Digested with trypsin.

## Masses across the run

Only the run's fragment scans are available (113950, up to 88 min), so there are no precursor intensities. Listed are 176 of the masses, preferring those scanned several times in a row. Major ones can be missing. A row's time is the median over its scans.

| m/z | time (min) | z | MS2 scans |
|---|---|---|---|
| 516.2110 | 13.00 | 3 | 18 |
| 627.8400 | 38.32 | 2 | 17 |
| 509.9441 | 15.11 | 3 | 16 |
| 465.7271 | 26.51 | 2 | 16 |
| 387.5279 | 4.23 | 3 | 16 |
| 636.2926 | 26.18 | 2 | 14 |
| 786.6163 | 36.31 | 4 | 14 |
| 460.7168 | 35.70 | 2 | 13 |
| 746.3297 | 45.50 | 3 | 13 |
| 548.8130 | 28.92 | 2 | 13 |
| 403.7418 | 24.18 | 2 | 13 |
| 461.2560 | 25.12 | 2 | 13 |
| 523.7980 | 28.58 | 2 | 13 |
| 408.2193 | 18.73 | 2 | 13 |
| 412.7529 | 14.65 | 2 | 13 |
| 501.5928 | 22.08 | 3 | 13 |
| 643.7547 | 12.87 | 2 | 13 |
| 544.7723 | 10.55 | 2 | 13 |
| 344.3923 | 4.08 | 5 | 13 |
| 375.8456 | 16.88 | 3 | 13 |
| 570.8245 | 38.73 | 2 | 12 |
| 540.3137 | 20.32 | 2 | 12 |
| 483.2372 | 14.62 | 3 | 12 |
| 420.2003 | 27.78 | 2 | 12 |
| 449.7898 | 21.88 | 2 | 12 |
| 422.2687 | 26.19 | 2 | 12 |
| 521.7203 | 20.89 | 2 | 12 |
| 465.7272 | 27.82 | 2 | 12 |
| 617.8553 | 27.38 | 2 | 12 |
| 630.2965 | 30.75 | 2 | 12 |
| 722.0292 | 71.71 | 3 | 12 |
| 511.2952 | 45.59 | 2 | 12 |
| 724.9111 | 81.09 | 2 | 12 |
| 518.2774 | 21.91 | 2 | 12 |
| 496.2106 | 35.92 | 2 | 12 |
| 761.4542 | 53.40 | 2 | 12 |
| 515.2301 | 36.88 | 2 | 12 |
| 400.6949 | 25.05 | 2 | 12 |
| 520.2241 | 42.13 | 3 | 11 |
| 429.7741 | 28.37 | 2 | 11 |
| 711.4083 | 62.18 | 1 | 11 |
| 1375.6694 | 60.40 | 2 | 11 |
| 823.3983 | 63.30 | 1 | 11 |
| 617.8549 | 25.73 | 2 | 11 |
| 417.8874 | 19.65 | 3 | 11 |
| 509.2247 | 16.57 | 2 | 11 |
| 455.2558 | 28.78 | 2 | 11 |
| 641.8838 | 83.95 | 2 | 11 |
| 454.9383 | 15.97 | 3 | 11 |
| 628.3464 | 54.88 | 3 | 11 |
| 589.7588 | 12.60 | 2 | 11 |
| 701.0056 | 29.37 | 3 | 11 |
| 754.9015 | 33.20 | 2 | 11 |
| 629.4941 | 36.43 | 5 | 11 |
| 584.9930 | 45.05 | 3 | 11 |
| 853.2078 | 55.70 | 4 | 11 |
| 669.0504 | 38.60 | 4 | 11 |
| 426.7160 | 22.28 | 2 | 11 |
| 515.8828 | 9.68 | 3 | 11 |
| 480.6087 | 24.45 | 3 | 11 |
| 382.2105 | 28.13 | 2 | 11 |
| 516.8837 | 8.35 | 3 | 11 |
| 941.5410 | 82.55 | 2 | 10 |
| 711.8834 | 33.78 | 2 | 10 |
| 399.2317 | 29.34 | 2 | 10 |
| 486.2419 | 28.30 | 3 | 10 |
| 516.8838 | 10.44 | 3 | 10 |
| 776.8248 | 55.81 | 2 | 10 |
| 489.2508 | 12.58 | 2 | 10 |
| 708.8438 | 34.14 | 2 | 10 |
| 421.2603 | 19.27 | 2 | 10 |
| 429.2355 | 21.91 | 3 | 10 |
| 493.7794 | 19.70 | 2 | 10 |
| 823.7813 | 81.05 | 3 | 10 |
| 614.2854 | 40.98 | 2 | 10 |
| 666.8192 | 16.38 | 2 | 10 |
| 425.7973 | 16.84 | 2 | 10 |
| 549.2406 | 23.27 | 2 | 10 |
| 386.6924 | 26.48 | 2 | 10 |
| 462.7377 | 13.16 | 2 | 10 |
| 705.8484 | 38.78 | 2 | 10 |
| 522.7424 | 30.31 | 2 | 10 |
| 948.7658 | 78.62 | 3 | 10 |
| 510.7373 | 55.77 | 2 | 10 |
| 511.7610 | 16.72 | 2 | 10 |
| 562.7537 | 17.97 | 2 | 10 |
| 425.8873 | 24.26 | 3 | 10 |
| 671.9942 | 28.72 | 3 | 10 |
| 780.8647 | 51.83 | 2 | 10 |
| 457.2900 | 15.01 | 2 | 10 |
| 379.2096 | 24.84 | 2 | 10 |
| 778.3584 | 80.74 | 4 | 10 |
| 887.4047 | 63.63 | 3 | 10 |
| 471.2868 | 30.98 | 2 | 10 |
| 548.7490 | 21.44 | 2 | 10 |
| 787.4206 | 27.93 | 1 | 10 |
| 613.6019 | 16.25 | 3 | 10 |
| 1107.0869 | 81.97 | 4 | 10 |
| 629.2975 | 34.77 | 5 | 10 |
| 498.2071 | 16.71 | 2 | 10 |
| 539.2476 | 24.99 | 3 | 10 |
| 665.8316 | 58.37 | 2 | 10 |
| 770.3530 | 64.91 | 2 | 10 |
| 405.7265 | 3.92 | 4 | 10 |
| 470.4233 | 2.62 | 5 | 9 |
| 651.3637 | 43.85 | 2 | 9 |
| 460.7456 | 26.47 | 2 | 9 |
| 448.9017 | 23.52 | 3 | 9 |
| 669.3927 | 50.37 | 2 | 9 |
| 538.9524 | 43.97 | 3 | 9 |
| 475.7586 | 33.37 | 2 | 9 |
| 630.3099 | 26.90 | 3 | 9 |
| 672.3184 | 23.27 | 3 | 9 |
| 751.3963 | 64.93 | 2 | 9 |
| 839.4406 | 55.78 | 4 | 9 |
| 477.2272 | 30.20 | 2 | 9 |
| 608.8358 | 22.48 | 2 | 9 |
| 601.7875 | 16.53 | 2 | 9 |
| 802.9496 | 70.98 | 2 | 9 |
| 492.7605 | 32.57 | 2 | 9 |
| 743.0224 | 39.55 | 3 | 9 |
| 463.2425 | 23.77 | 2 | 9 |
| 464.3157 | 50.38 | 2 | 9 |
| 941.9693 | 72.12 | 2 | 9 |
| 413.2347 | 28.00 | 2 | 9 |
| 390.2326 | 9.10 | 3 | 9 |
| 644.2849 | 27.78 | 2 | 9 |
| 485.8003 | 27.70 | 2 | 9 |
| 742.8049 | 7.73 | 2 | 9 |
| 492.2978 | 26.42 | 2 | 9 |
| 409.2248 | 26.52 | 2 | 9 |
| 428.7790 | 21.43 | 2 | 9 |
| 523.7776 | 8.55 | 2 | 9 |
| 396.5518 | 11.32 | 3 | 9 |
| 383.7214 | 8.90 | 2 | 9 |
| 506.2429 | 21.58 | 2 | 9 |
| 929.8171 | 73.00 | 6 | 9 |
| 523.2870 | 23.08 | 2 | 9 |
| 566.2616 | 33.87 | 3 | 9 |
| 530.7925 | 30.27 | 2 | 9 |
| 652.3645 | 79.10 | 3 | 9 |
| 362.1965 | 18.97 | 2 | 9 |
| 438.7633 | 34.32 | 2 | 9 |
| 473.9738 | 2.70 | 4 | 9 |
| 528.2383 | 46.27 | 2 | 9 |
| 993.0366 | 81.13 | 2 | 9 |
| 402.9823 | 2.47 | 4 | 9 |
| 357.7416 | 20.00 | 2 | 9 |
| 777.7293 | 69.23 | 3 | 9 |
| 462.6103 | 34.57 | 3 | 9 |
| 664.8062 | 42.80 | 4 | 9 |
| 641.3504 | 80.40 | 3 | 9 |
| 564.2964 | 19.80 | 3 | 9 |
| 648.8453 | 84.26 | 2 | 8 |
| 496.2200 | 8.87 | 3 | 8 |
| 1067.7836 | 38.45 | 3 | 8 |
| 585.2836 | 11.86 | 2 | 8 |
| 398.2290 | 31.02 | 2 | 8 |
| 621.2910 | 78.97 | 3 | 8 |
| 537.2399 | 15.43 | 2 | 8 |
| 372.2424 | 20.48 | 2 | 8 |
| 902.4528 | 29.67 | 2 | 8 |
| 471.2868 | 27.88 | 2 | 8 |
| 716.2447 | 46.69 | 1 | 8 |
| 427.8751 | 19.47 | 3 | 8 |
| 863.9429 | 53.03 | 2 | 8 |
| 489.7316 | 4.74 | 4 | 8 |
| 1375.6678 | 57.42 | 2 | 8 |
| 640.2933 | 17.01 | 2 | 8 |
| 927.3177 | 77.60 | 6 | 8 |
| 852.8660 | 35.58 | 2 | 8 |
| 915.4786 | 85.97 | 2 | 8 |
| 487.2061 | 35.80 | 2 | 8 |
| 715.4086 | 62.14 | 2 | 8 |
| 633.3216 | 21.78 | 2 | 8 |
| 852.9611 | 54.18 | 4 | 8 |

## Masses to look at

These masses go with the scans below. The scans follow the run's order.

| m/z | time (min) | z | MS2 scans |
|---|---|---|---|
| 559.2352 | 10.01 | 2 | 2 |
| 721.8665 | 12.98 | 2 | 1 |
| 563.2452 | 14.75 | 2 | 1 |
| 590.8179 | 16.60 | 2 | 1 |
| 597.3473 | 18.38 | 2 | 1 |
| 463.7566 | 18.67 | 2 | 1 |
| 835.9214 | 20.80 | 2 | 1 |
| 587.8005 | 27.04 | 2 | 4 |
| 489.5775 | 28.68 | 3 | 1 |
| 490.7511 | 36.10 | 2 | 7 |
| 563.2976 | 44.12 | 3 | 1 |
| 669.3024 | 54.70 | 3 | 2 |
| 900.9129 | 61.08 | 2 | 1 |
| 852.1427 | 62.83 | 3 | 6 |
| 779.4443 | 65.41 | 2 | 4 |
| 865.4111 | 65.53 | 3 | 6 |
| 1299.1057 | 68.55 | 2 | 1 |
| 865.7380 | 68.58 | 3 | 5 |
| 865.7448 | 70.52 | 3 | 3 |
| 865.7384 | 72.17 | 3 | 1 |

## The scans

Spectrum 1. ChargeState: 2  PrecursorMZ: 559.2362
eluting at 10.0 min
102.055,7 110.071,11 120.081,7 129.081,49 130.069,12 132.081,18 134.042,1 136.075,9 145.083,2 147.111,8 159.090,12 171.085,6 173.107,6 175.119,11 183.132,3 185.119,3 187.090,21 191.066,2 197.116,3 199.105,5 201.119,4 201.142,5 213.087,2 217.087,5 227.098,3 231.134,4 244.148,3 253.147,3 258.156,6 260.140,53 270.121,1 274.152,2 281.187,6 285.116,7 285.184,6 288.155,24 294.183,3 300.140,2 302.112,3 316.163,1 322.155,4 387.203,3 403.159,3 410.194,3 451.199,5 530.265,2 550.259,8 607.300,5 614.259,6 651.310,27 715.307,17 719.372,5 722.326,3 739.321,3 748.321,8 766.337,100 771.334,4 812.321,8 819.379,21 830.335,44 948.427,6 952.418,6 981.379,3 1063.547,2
Peak labels:
- 102.055: immonium E
- 136.075: immonium Y
- 159.090: immonium W
- 175.119: y1
- 258.156: y2-CH4SO
- 260.140: a2
- 270.121: b2-H2O
- 322.155: y2
- 403.159: b3
- 451.199: y3
- 550.259: y4-CH4SO
- 614.259: y4
- 651.310: y5-CH4SO
- 715.307: y5
- 766.337: y6-CH4SO
- 812.321: y6-H2O
- 830.335: y6
- 952.418: y7-CH4SO
Sequence: TWDTYEM(+15.99)R, 99%

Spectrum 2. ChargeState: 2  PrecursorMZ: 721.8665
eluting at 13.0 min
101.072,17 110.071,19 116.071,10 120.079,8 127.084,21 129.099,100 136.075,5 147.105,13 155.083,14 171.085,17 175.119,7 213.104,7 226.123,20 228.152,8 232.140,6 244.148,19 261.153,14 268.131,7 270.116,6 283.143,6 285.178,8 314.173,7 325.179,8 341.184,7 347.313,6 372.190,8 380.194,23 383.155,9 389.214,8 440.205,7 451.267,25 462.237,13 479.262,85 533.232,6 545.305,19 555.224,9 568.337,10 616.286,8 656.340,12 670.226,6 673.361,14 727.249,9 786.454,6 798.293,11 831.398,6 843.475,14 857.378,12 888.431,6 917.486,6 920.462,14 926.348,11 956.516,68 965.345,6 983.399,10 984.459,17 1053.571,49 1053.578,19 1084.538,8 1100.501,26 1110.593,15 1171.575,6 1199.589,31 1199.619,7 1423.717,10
Peak labels:
- 116.071: y1
- 120.079: immonium F
- 226.123: b2-H2O
- 341.184: b3
- 831.398: b8
- 888.431: b9
- 917.486: y9
- 1084.538: y11-H2O
- 1100.501: b11
- 1199.589: b12
- 1199.619: y12
Sequence: DKPNAGFTGPDVKP, 90%

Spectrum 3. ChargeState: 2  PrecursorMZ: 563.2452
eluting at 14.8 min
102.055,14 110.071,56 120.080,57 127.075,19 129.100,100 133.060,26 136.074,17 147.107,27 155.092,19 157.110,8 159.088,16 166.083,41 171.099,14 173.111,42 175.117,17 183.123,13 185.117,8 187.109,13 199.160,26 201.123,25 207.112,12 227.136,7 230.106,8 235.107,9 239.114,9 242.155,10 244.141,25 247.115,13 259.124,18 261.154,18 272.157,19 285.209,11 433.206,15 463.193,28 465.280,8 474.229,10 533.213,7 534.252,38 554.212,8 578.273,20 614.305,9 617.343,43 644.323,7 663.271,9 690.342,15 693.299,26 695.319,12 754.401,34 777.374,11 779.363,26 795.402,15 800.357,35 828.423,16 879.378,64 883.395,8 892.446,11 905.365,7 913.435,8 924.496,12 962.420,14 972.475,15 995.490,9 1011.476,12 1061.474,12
Peak labels:
- 157.110: y1-H2O
- 175.117: y1
- 247.115: b2
- 578.273: y5
- 693.299: y6
- 879.378: y7
- 962.420: y8-CH4SO
Sequence: VM(+15.99)WDMQSGR, 65%

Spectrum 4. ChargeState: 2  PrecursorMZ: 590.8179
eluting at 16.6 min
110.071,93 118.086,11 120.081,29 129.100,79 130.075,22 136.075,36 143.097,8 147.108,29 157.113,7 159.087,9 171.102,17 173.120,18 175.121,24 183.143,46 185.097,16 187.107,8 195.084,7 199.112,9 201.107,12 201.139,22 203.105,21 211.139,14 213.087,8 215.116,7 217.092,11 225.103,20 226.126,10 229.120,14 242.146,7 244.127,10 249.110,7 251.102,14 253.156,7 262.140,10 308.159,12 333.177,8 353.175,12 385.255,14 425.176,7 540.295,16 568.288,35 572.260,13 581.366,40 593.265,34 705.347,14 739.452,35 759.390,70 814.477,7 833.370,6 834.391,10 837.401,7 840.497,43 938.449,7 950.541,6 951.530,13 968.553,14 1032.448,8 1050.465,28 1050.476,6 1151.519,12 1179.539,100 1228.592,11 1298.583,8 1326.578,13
Peak labels:
- 175.121: y1
- 213.087: b2
- 385.255: y3
- 581.366: y5
- 739.452: y7
- 840.497: y8
- 950.541: y9-H2O
- 951.530: y9-NH3
- 968.553: y9
Sequence: DPQTGTPVPIR, 50%; DPQTGTPVPLR, 50%
Mass alone cannot separate the I and L versions.
Apparently also in the isolation window: RTYFHETDEFIADK (3+, m/z 591.28): y2 262.140, y3 333.177, b4 568.288, b5 705.347, b6 834.391, y7 837.401, y8 938.449, b8 1050.465, b10 1326.578

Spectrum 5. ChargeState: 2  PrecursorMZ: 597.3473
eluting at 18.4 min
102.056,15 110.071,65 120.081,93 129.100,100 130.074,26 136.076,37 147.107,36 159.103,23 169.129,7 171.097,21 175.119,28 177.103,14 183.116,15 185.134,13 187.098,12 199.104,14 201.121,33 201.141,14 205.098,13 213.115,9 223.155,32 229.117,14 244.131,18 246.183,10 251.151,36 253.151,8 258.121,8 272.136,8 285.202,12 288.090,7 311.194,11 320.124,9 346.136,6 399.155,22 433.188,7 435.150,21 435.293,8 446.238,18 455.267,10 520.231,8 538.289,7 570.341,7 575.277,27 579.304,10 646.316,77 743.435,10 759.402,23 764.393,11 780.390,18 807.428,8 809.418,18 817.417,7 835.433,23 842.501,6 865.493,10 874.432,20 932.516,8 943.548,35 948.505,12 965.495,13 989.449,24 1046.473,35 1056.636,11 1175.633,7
Peak labels:
- 102.056: immonium E
- 110.071: immonium H
- 223.155: a2
- 246.183: y2
- 251.151: b2
- 538.289: b5
- 743.435: y7
- 764.393: b7
- 817.417: b8-H2O
- 835.433: b8
- 842.501: y8
- 943.548: y9
- 948.505: b9
- 1056.636: y10
Sequence: HLTVSPEAIVK, 99%

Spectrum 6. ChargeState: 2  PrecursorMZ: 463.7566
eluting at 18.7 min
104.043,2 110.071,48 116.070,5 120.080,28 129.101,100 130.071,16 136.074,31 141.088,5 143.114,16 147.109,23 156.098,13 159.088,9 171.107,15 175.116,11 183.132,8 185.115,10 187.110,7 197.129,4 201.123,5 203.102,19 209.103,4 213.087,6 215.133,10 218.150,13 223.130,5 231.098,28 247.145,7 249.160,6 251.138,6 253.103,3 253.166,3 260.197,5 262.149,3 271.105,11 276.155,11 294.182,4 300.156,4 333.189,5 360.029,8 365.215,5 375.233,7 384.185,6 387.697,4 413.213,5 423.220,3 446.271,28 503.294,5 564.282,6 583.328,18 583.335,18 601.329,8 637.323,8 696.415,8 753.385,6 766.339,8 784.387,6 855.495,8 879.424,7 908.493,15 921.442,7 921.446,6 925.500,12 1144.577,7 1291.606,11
Peak labels:
- 110.071: immonium H
- 175.116: y1
- 203.102: a2
- 213.087: b2-H2O
- 231.098: b2
- 262.149: y2
- 333.189: b6^2
- 375.233: y3
- 446.271: y4
- 583.328: y5
- 696.415: y6
Sequence: ETLHALSR, 99%

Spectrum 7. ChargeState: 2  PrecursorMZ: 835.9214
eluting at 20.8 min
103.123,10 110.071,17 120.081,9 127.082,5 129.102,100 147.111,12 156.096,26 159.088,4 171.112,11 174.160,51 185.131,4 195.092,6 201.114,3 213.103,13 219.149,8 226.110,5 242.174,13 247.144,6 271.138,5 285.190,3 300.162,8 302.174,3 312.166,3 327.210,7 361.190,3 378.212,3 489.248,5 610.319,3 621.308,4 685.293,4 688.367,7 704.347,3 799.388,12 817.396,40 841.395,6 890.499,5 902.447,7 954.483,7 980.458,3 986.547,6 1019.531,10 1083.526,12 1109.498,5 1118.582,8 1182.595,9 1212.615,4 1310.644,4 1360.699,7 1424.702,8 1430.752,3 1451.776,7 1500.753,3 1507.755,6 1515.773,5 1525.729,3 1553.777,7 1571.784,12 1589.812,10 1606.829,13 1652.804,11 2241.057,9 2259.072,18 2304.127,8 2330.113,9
Peak labels:
- 110.071: immonium H
- 120.081: immonium F
- 219.149: a2
- 247.144: b2
- 312.166: y3
- 361.190: b3
- 489.248: b4
- 685.293: y6
- 704.347: y12-NH3^2
- 841.395: y7
- 954.483: y8
- 986.547: b8
- 1019.531: y9-CH4SO
- 1083.526: y9
- 1182.595: y10
- 1212.615: b10
- 1310.644: y11
- 1360.699: y12-CH4SO
- 1424.702: y12
- 1515.773: b13
- 1553.777: y13-H2O
- 1571.784: y13
Sequence: VFNQVEIRPEM(+15.99)VGH, 90%; VFNQVEIRP(+15.99)EMVGH, 10%
Localization is not certain.

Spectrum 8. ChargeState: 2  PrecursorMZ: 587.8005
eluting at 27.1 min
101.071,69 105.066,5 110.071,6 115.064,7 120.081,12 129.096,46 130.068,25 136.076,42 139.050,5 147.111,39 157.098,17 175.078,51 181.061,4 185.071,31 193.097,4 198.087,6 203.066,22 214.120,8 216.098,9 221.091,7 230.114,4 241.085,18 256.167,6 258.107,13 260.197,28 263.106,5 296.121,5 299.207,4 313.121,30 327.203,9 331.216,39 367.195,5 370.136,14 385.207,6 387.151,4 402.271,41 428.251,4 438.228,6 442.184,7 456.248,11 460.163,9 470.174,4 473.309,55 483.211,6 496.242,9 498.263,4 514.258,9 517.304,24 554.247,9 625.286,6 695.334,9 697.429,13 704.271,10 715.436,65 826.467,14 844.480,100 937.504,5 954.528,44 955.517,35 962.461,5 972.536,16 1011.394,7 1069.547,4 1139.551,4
Peak labels:
- 101.071: immonium Q
- 147.111: y1
- 198.087: internal SQ-H2O
- 203.066: b2
- 214.120: internal AAA
- 216.098: internal SQ
- 230.114: internal QE-CO
- 256.167: internal LAA
- 258.107: internal QE
- 260.197: y2
- 327.203: internal LAAA
- 385.207: internal ELAA
- 387.151: internal QEE
- 402.271: y4
- 460.163: b4
- 473.309: y5
- 697.429: y7-H2O
- 715.436: y7
- 826.467: y8-H2O
- 844.480: y8
- 954.528: y9-H2O
- 955.517: y9-NH3
- 972.536: y9
Sequence: DSQEELAAALK, 99%

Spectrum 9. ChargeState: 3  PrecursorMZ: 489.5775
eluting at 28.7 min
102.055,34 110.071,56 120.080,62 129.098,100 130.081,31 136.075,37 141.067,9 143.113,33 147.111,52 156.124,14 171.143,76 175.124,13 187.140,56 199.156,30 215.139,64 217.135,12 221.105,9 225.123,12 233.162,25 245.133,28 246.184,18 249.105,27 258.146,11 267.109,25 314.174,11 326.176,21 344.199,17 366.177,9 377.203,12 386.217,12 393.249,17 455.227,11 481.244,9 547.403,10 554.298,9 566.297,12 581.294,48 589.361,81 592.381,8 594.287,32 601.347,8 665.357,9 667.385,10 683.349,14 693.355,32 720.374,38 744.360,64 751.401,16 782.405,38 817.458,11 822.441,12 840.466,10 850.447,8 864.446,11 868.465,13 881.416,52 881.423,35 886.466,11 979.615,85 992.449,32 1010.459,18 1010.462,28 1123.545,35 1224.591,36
Peak labels:
- 102.055: a1
- 110.071: immonium H
- 120.080: immonium F
- 136.075: immonium Y
- 147.111: y1
- 215.139: a2
- 225.123: b2-H2O
- 258.146: y2-H2O
- 377.203: y3
- 481.244: internal TLEH
- 581.294: y5
- 744.360: y6
- 881.416: y7
- 992.449: y8-H2O
- 1010.459: y8
- 1123.545: y9
- 1224.591: y10
Sequence: ELTLEHYGFTEK, 99%

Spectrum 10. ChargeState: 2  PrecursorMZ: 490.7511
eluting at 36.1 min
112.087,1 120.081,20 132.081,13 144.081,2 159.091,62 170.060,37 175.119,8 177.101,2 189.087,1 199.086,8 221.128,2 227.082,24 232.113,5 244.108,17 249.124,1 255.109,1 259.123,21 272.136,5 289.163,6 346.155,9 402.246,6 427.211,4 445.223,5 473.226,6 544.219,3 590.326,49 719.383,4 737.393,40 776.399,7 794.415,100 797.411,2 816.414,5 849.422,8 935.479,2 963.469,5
Peak labels:
- 112.087: immonium R-NH3
- 120.081: immonium F
- 159.091: immonium W
- 175.119: y1
- 189.087: internal TS
- 221.128: internal FT-CO
- 244.108: b2
- 249.124: internal FT
- 272.136: y2-NH3
- 289.163: y2
- 402.246: y3
- 590.326: y5
- 719.383: y6-H2O
- 737.393: y6
- 776.399: y7-H2O
- 794.415: y7
Sequence: WGFTSLNR, 99%

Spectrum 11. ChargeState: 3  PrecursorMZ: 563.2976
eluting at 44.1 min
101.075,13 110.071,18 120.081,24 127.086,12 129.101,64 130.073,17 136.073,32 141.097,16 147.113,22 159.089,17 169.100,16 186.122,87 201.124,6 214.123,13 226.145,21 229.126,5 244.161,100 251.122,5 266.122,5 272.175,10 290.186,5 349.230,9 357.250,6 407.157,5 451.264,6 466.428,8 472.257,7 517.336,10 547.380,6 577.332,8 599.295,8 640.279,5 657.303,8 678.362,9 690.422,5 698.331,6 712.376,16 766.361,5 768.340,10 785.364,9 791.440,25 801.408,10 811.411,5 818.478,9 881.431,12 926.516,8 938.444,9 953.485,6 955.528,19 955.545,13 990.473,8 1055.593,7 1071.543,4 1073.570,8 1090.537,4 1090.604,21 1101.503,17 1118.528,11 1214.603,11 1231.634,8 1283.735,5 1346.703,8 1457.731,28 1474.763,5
Peak labels:
- 110.071: immonium H
- 129.101: y1-H2O
- 136.073: immonium Y
- 147.113: y1
- 186.122: a2
- 244.161: y2
- 357.250: y3
- 407.157: internal QDY
- 577.332: y5
- 690.422: y6
- 818.478: y7
- 955.528: y8
- 1346.703: y11
- 1457.731: y12-NH3
- 1474.763: y12
Sequence: NVQDYIHQLGYIPK, 99%

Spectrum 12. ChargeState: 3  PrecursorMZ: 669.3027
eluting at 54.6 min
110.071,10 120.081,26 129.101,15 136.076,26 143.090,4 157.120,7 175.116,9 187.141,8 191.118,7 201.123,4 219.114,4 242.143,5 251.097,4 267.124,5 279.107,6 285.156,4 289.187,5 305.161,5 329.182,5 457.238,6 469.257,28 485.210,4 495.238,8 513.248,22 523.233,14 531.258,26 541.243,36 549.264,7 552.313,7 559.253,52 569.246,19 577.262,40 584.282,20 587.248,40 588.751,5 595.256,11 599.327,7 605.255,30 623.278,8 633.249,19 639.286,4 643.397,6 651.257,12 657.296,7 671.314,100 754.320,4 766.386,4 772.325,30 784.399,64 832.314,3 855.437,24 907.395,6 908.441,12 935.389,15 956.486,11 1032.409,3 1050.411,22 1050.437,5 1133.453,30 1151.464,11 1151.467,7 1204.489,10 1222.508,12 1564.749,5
Peak labels:
- 110.071: immonium H
- 120.081: immonium F
- 136.076: immonium Y
- 175.116: y1
- 191.118: a2
- 201.123: internal IS
- 219.114: b2
- 305.161: y2-NH3
- 469.257: y3
- 485.210: b4
- 584.282: y4
- 639.286: b6-H2O
- 657.296: b6
- 671.314: y5
- 754.320: b7-H2O
- 766.386: y6-H2O
- 772.325: b7
- 784.399: y6
- 855.437: y7
- 907.395: b16-H2O^2
- 935.389: b8
- 956.486: y8
- 1032.409: b9-H2O
- 1050.411: b9
- 1133.453: b10-H2O
- 1151.464: b10
- 1204.489: b11-H2O
- 1222.508: b11
Sequence: AFEHTADYDTAISDFFR, 99%

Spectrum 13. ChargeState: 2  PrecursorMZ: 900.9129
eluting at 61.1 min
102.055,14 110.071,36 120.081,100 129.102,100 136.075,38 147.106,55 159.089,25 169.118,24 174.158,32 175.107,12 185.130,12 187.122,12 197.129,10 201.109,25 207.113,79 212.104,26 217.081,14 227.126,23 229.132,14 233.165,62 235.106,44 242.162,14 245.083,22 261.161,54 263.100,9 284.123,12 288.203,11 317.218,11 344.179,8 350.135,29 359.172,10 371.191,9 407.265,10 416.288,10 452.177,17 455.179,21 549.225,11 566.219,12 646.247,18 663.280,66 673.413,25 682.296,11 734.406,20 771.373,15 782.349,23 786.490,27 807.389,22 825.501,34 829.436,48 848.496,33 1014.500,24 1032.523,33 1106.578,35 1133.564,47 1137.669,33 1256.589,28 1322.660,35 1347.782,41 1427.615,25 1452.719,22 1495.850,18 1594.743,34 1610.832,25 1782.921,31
Peak labels:
- 102.055: immonium E
- 120.081: immonium F
- 129.102: y1-H2O
- 207.113: a2
- 235.106: b2
- 350.135: b3
- 407.265: y3
- 566.219: b5
- 848.496: y7
- 1106.578: y9
- 1322.660: y11
Sequence: SFDESEEEALEQFIK, 85%

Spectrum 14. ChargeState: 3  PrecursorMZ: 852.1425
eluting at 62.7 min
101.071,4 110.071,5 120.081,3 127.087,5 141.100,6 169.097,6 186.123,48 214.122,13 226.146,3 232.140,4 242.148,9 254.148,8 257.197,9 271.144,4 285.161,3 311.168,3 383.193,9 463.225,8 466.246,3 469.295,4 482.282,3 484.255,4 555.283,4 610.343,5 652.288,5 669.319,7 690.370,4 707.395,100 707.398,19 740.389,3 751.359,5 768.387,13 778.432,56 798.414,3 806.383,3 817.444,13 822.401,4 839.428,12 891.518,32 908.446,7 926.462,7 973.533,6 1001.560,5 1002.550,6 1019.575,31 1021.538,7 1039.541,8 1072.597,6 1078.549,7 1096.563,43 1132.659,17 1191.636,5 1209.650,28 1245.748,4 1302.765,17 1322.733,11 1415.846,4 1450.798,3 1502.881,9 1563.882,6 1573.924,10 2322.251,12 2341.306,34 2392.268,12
Peak labels:
- 101.071: immonium Q
- 110.071: immonium H
- 169.097: internal AP
- 186.123: a2
- 214.122: b2
- 232.140: y2
- 242.148: internal LQ
- 254.148: internal VPG
- 311.168: b3
- 383.193: internal PGVE
- 482.282: y4
- 610.343: y6
- 690.370: y7-NH3
- 707.395: y7
- 740.389: a8
- 751.359: b8-NH3
- 768.387: b8
- 778.432: y8
- 891.518: y9
- 1002.550: y10-NH3
- 1019.575: y10
- 1132.659: y11
- 1245.748: y12
- 1302.765: y13
- 1415.846: y14
- 1502.881: y15
- 1573.924: y16
- 2341.306: y24
Sequence: NVPGVETANVASLGLLQLAPGAHLGR, 99%

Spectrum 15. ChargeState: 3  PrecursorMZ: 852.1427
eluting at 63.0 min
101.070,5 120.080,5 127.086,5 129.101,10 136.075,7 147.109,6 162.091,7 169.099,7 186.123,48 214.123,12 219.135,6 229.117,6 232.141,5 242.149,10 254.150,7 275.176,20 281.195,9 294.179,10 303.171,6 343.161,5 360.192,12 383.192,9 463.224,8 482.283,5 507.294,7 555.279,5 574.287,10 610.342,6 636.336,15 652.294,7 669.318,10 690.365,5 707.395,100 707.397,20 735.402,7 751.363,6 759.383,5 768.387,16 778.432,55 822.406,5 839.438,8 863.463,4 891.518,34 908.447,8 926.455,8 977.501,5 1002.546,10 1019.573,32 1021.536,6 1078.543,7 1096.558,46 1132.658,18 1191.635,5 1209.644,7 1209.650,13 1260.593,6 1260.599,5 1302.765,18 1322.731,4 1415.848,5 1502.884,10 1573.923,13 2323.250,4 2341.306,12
The same precursor as scan 14 and at about the same time. The peaks in common include scan 14's y9, y10, y11, y13, y14, y15, y16 and y24.
Peak labels:
- 101.070: immonium Q
- 169.099: internal AP
- 186.123: a2
- 214.123: b2
- 229.117: internal VE
- 232.141: y2
- 242.149: internal LQ
- 254.150: internal VPG
- 383.192: internal PGVE
- 482.283: y4
- 555.279: internal PGVETA
- 610.342: y6
- 690.365: y7-NH3
- 707.395: y7
- 751.363: b8-NH3
- 768.387: b8
- 778.432: y8
- 891.518: y9
- 1002.546: y10-NH3
- 1019.573: y10
- 1132.658: y11
- 1302.765: y13
- 1415.848: y14
- 1502.884: y15
- 1573.923: y16
- 2323.250: b24
- 2341.306: y24
Sequence: NVPGVETANVASLGLLQLAPGAHLGR, 99%

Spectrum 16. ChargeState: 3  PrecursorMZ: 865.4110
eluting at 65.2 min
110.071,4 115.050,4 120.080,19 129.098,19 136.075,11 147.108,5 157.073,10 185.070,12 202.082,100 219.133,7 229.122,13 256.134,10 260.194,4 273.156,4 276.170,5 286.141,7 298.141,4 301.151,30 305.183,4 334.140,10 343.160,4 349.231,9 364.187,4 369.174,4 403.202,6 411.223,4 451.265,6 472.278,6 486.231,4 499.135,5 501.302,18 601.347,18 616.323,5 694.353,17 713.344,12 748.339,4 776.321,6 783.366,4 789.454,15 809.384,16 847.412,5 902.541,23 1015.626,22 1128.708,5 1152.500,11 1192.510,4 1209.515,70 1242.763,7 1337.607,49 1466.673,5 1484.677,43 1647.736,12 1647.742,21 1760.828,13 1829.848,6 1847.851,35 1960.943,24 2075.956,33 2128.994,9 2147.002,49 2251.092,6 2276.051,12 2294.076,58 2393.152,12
Peak labels:
- 120.080: immonium F
- 136.075: immonium Y
- 202.082: b2
- 273.156: a3
- 276.170: internal FK
- 301.151: b3
- 334.140: internal FAD
- 364.187: internal SLY
- 451.265: y3
- 694.353: y5
- 809.384: y6
- 1152.500: y9
- 1209.515: y10
- 1337.607: y11
- 1466.673: y12-H2O
- 1484.677: y12
- 1647.742: y13
- 1760.828: y14
- 1829.848: y15-H2O
- 1847.851: y15
- 1960.943: y16
- 2075.956: y17
- 2128.994: y18-H2O
- 2147.002: y18
- 2276.051: y19-H2O
- 2294.076: y19
- 2393.152: y20
Sequence: SNVFADLSLYFKGNNDDNEYLR, 99%

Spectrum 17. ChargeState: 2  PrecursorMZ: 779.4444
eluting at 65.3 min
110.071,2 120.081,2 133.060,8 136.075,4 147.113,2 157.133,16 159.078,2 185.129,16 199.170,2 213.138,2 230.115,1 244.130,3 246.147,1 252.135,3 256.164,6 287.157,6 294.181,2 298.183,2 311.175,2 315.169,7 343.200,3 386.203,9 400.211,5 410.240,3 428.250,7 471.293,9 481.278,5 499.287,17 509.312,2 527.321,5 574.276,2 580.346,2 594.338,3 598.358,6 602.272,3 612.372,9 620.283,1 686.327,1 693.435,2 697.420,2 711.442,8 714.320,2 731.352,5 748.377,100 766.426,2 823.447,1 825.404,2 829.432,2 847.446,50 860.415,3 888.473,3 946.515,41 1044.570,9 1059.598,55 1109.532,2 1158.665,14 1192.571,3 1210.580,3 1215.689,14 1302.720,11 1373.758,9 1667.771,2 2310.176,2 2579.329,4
Peak labels:
- 120.081: immonium F
- 147.113: y1
- 157.133: a2
- 159.078: internal AS
- 185.129: b2
- 244.130: internal SGV
- 256.164: b3
- 294.181: y2
- 315.169: internal ASGV
- 343.200: b4
- 471.293: a6
- 481.278: b6-H2O
- 499.287: b6
- 602.272: internal PGNWF
- 612.372: b7
- 693.435: b8-H2O
- 711.442: b8
- 731.352: y6-NH3
- 748.377: y6
- 847.446: y7
- 946.515: y8
- 1059.598: y9
- 1158.665: y10
- 1215.689: y11
- 1302.720: y12
- 1373.758: y13
Sequence: AIASGVLVVPGNWFK, 99%

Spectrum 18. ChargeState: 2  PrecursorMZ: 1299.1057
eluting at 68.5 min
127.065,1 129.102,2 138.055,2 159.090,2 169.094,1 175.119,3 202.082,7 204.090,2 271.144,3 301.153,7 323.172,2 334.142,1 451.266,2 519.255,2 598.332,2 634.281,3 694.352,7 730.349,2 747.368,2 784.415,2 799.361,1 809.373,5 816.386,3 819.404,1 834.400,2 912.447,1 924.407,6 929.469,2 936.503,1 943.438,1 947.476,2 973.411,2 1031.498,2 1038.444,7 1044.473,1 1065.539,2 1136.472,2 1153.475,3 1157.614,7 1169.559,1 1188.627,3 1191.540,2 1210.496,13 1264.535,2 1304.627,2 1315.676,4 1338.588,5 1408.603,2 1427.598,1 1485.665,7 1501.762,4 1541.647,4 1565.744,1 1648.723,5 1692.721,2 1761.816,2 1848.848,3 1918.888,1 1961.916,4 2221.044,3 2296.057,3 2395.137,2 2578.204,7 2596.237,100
Peak labels:
- 175.119: y1
- 202.082: b2
- 301.153: b3
- 334.142: internal FAD
- 451.266: y3
- 519.255: b5
- 634.281: b6
- 694.352: y5
- 730.349: b7-NH3
- 747.368: b7
- 809.373: y6
- 816.386: b8-H2O
- 834.400: b8
- 924.407: y7
- 929.469: b9-H2O
- 947.476: b9
- 1038.444: y8
- 1153.475: y9
- 1210.496: y10
- 1338.588: y11
- 1485.665: y12
- 1648.723: y13
- 1761.816: y14
- 1848.848: y15
- 1961.916: y16
Sequence: SNVFADLSLYFKGN(+0.98)NDDNEYLR isolated at M+2, 80%; SNVFADLSLYFKGNN(+0.98)DDNEYLR isolated at M+2, 5%

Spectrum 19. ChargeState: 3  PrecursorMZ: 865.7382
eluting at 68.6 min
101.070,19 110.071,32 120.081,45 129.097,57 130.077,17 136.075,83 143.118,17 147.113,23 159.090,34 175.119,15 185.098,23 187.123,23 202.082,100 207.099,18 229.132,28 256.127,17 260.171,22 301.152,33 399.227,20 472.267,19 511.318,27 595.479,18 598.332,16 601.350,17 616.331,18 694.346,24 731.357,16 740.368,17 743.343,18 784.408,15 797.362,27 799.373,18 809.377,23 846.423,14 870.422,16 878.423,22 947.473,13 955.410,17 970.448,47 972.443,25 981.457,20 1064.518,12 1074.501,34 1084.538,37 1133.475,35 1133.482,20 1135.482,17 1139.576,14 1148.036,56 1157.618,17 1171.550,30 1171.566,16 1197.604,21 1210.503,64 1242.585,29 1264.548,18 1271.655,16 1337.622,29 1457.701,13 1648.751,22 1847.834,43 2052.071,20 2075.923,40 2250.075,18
Peak labels:
- 120.081: immonium F
- 136.075: immonium Y
- 175.119: y1
- 202.082: b2
- 301.152: b3
- 694.346: y5
- 743.343: y12^2
- 809.377: y6
- 947.473: b9
- 972.443: y16-H2O^2
- 981.457: y16^2
- 1074.501: y18^2
- 1135.482: y9-H2O
- 1148.036: y19^2
- 1210.503: y10
- 1648.751: y13
Sequence: SNVFADLSLYFKGN(+0.98)NDDNEYLR, 45%; SNVFADLSLYFKGNN(+0.98)DDNEYLR, 40%
Localization is not certain.

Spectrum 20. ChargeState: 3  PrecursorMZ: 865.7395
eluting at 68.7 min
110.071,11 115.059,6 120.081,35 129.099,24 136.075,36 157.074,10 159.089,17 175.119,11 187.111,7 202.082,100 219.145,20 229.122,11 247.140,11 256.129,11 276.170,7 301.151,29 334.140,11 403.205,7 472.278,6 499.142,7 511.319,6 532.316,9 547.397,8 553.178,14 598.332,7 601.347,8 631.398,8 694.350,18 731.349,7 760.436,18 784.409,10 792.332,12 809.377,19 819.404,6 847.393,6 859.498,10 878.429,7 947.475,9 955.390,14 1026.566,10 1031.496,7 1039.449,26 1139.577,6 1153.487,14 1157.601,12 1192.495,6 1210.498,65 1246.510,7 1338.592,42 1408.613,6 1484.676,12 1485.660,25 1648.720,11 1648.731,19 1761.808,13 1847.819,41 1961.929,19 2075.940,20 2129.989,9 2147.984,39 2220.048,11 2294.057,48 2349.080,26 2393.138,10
Against scan 16, this peptide measures about 0.99 Da heavier. Recurring here: scan 16's b2, b3, y5 and y6. Moved by the same mass: scan 16's y9 to 1153.487, y10 to 1210.498, y11 to 1338.592, y12 to 1485.660, y13 to 1648.720.
Peak labels:
- 120.081: immonium F
- 136.075: immonium Y
- 175.119: y1
- 202.082: b2
- 276.170: internal FK
- 301.151: b3
- 334.140: internal FAD
- 694.350: y5
- 809.377: y6
- 947.475: b9
- 1153.487: y9
- 1192.495: y10-H2O
- 1210.498: y10
- 1338.592: y11
- 1485.660: y12
- 1648.720: y13
- 1761.808: y14
- 1961.929: y16
- 2129.989: y18-H2O
- 2147.984: y18
Sequence: SNVFADLSLYFKGNN(+0.98)DDNEYLR, 85%; SNVFADLSLYFKGN(+0.98)NDDNEYLR, 10%
Localization is not certain.

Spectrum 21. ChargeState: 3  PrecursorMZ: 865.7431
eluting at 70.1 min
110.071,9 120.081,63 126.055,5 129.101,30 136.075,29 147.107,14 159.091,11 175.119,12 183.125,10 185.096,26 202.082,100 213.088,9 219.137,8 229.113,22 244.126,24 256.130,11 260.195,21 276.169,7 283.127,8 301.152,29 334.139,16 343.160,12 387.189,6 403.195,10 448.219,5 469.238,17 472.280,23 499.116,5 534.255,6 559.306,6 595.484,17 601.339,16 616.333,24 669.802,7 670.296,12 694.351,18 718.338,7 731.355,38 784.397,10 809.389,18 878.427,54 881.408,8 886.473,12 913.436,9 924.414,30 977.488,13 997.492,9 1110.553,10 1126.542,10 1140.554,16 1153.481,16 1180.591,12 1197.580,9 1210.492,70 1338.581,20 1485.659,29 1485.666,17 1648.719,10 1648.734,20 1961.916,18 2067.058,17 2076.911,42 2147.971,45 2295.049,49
Same precursor as scan 20. Shared peaks include scan 20's y6, y9, y10, y11, y12, y13, y16 and y18.
Peak labels:
- 120.081: immonium F
- 136.075: immonium Y
- 175.119: y1
- 202.082: b2
- 276.169: internal FK
- 301.152: b3
- 334.139: internal FAD
- 387.189: internal ADLS
- 448.219: b4
- 669.802: y11^2
- 694.351: y5
- 809.389: y6
- 881.408: y14^2
- 924.414: y7
- 1110.553: b10
- 1153.481: y9
- 1197.580: y20^2
- 1210.492: y10
- 1338.581: y11
- 1485.659: y12
- 1648.719: y13
- 1961.916: y16
- 2076.911: y17
- 2147.971: y18
- 2295.049: y19
Sequence: SNVFADLSLYFKGNN(+0.98)DDNEYLR, 65%; SNVFADLSLYFKGN(+0.98)NDDNEYLR, 30%
Localization is not certain.

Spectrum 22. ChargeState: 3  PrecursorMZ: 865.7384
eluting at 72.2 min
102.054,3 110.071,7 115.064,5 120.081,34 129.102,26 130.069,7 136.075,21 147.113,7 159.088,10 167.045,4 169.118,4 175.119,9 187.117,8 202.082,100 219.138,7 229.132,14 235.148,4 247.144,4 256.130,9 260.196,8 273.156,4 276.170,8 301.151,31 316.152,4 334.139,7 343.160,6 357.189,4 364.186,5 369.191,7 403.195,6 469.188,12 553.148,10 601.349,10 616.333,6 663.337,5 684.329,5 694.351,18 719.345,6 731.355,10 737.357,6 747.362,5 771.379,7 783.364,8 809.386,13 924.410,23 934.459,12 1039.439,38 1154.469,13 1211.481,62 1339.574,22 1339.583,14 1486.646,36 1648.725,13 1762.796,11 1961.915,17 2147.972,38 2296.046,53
The same precursor as scan 20, but 4 min later. Recurring here: scan 20's b2, b3, y1, y5, y6, y13, y16 and y18.
Peak labels:
- 102.054: immonium E
- 120.081: immonium F
- 136.075: immonium Y
- 175.119: y1
- 202.082: b2
- 247.144: internal VF
- 273.156: a3
- 276.170: internal FK
- 301.151: b3
- 316.152: internal DLS
- 334.139: internal FAD
- 364.186: internal SLY
- 694.351: y5
- 747.362: b7
- 809.386: y6
- 924.410: y7
- 1039.439: y8
- 1648.725: y13
- 1961.915: y16
- 2147.972: y18
Sequence: SNVFADLSLYFKGNN(+0.98)DDNEYLR, 95%

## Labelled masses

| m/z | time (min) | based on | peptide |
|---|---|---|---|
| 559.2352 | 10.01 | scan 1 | TWDTYEM(+15.99)R |
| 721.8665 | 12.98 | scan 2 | DKPNAGFTGPDVKP |
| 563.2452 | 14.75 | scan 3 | VM(+15.99)WDMQSGR (uncertain) |
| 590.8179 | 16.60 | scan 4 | DPQTGTPVPIR (I or L uncertain) |
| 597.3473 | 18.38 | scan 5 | HLTVSPEAIVK |
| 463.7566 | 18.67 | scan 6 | ETLHALSR |
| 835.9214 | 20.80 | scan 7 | VFNQVEIRPEM(+15.99)VGH (site uncertain) |
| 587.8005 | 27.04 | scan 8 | DSQEELAAALK |
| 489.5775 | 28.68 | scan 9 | ELTLEHYGFTEK |
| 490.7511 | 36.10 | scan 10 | WGFTSLNR |
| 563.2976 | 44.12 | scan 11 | NVQDYIHQLGYIPK |
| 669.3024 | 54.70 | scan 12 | AFEHTADYDTAISDFFR |
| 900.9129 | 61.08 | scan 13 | SFDESEEEALEQFIK |
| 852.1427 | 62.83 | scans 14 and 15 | NVPGVETANVASLGLLQLAPGAHLGR |
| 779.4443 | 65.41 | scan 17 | AIASGVLVVPGNWFK |
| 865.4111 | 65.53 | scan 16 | SNVFADLSLYFKGNNDDNEYLR |
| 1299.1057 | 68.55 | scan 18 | SNVFADLSLYFKGN(+0.98)NDDNEYLR isolated at M+2 (uncertain) |
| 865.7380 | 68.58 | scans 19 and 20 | SNVFADLSLYFKGNN(+0.98)DDNEYLR (site uncertain) |
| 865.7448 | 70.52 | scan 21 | SNVFADLSLYFKGNN(+0.98)DDNEYLR (site uncertain) |
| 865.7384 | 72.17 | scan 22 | SNVFADLSLYFKGNN(+0.98)DDNEYLR |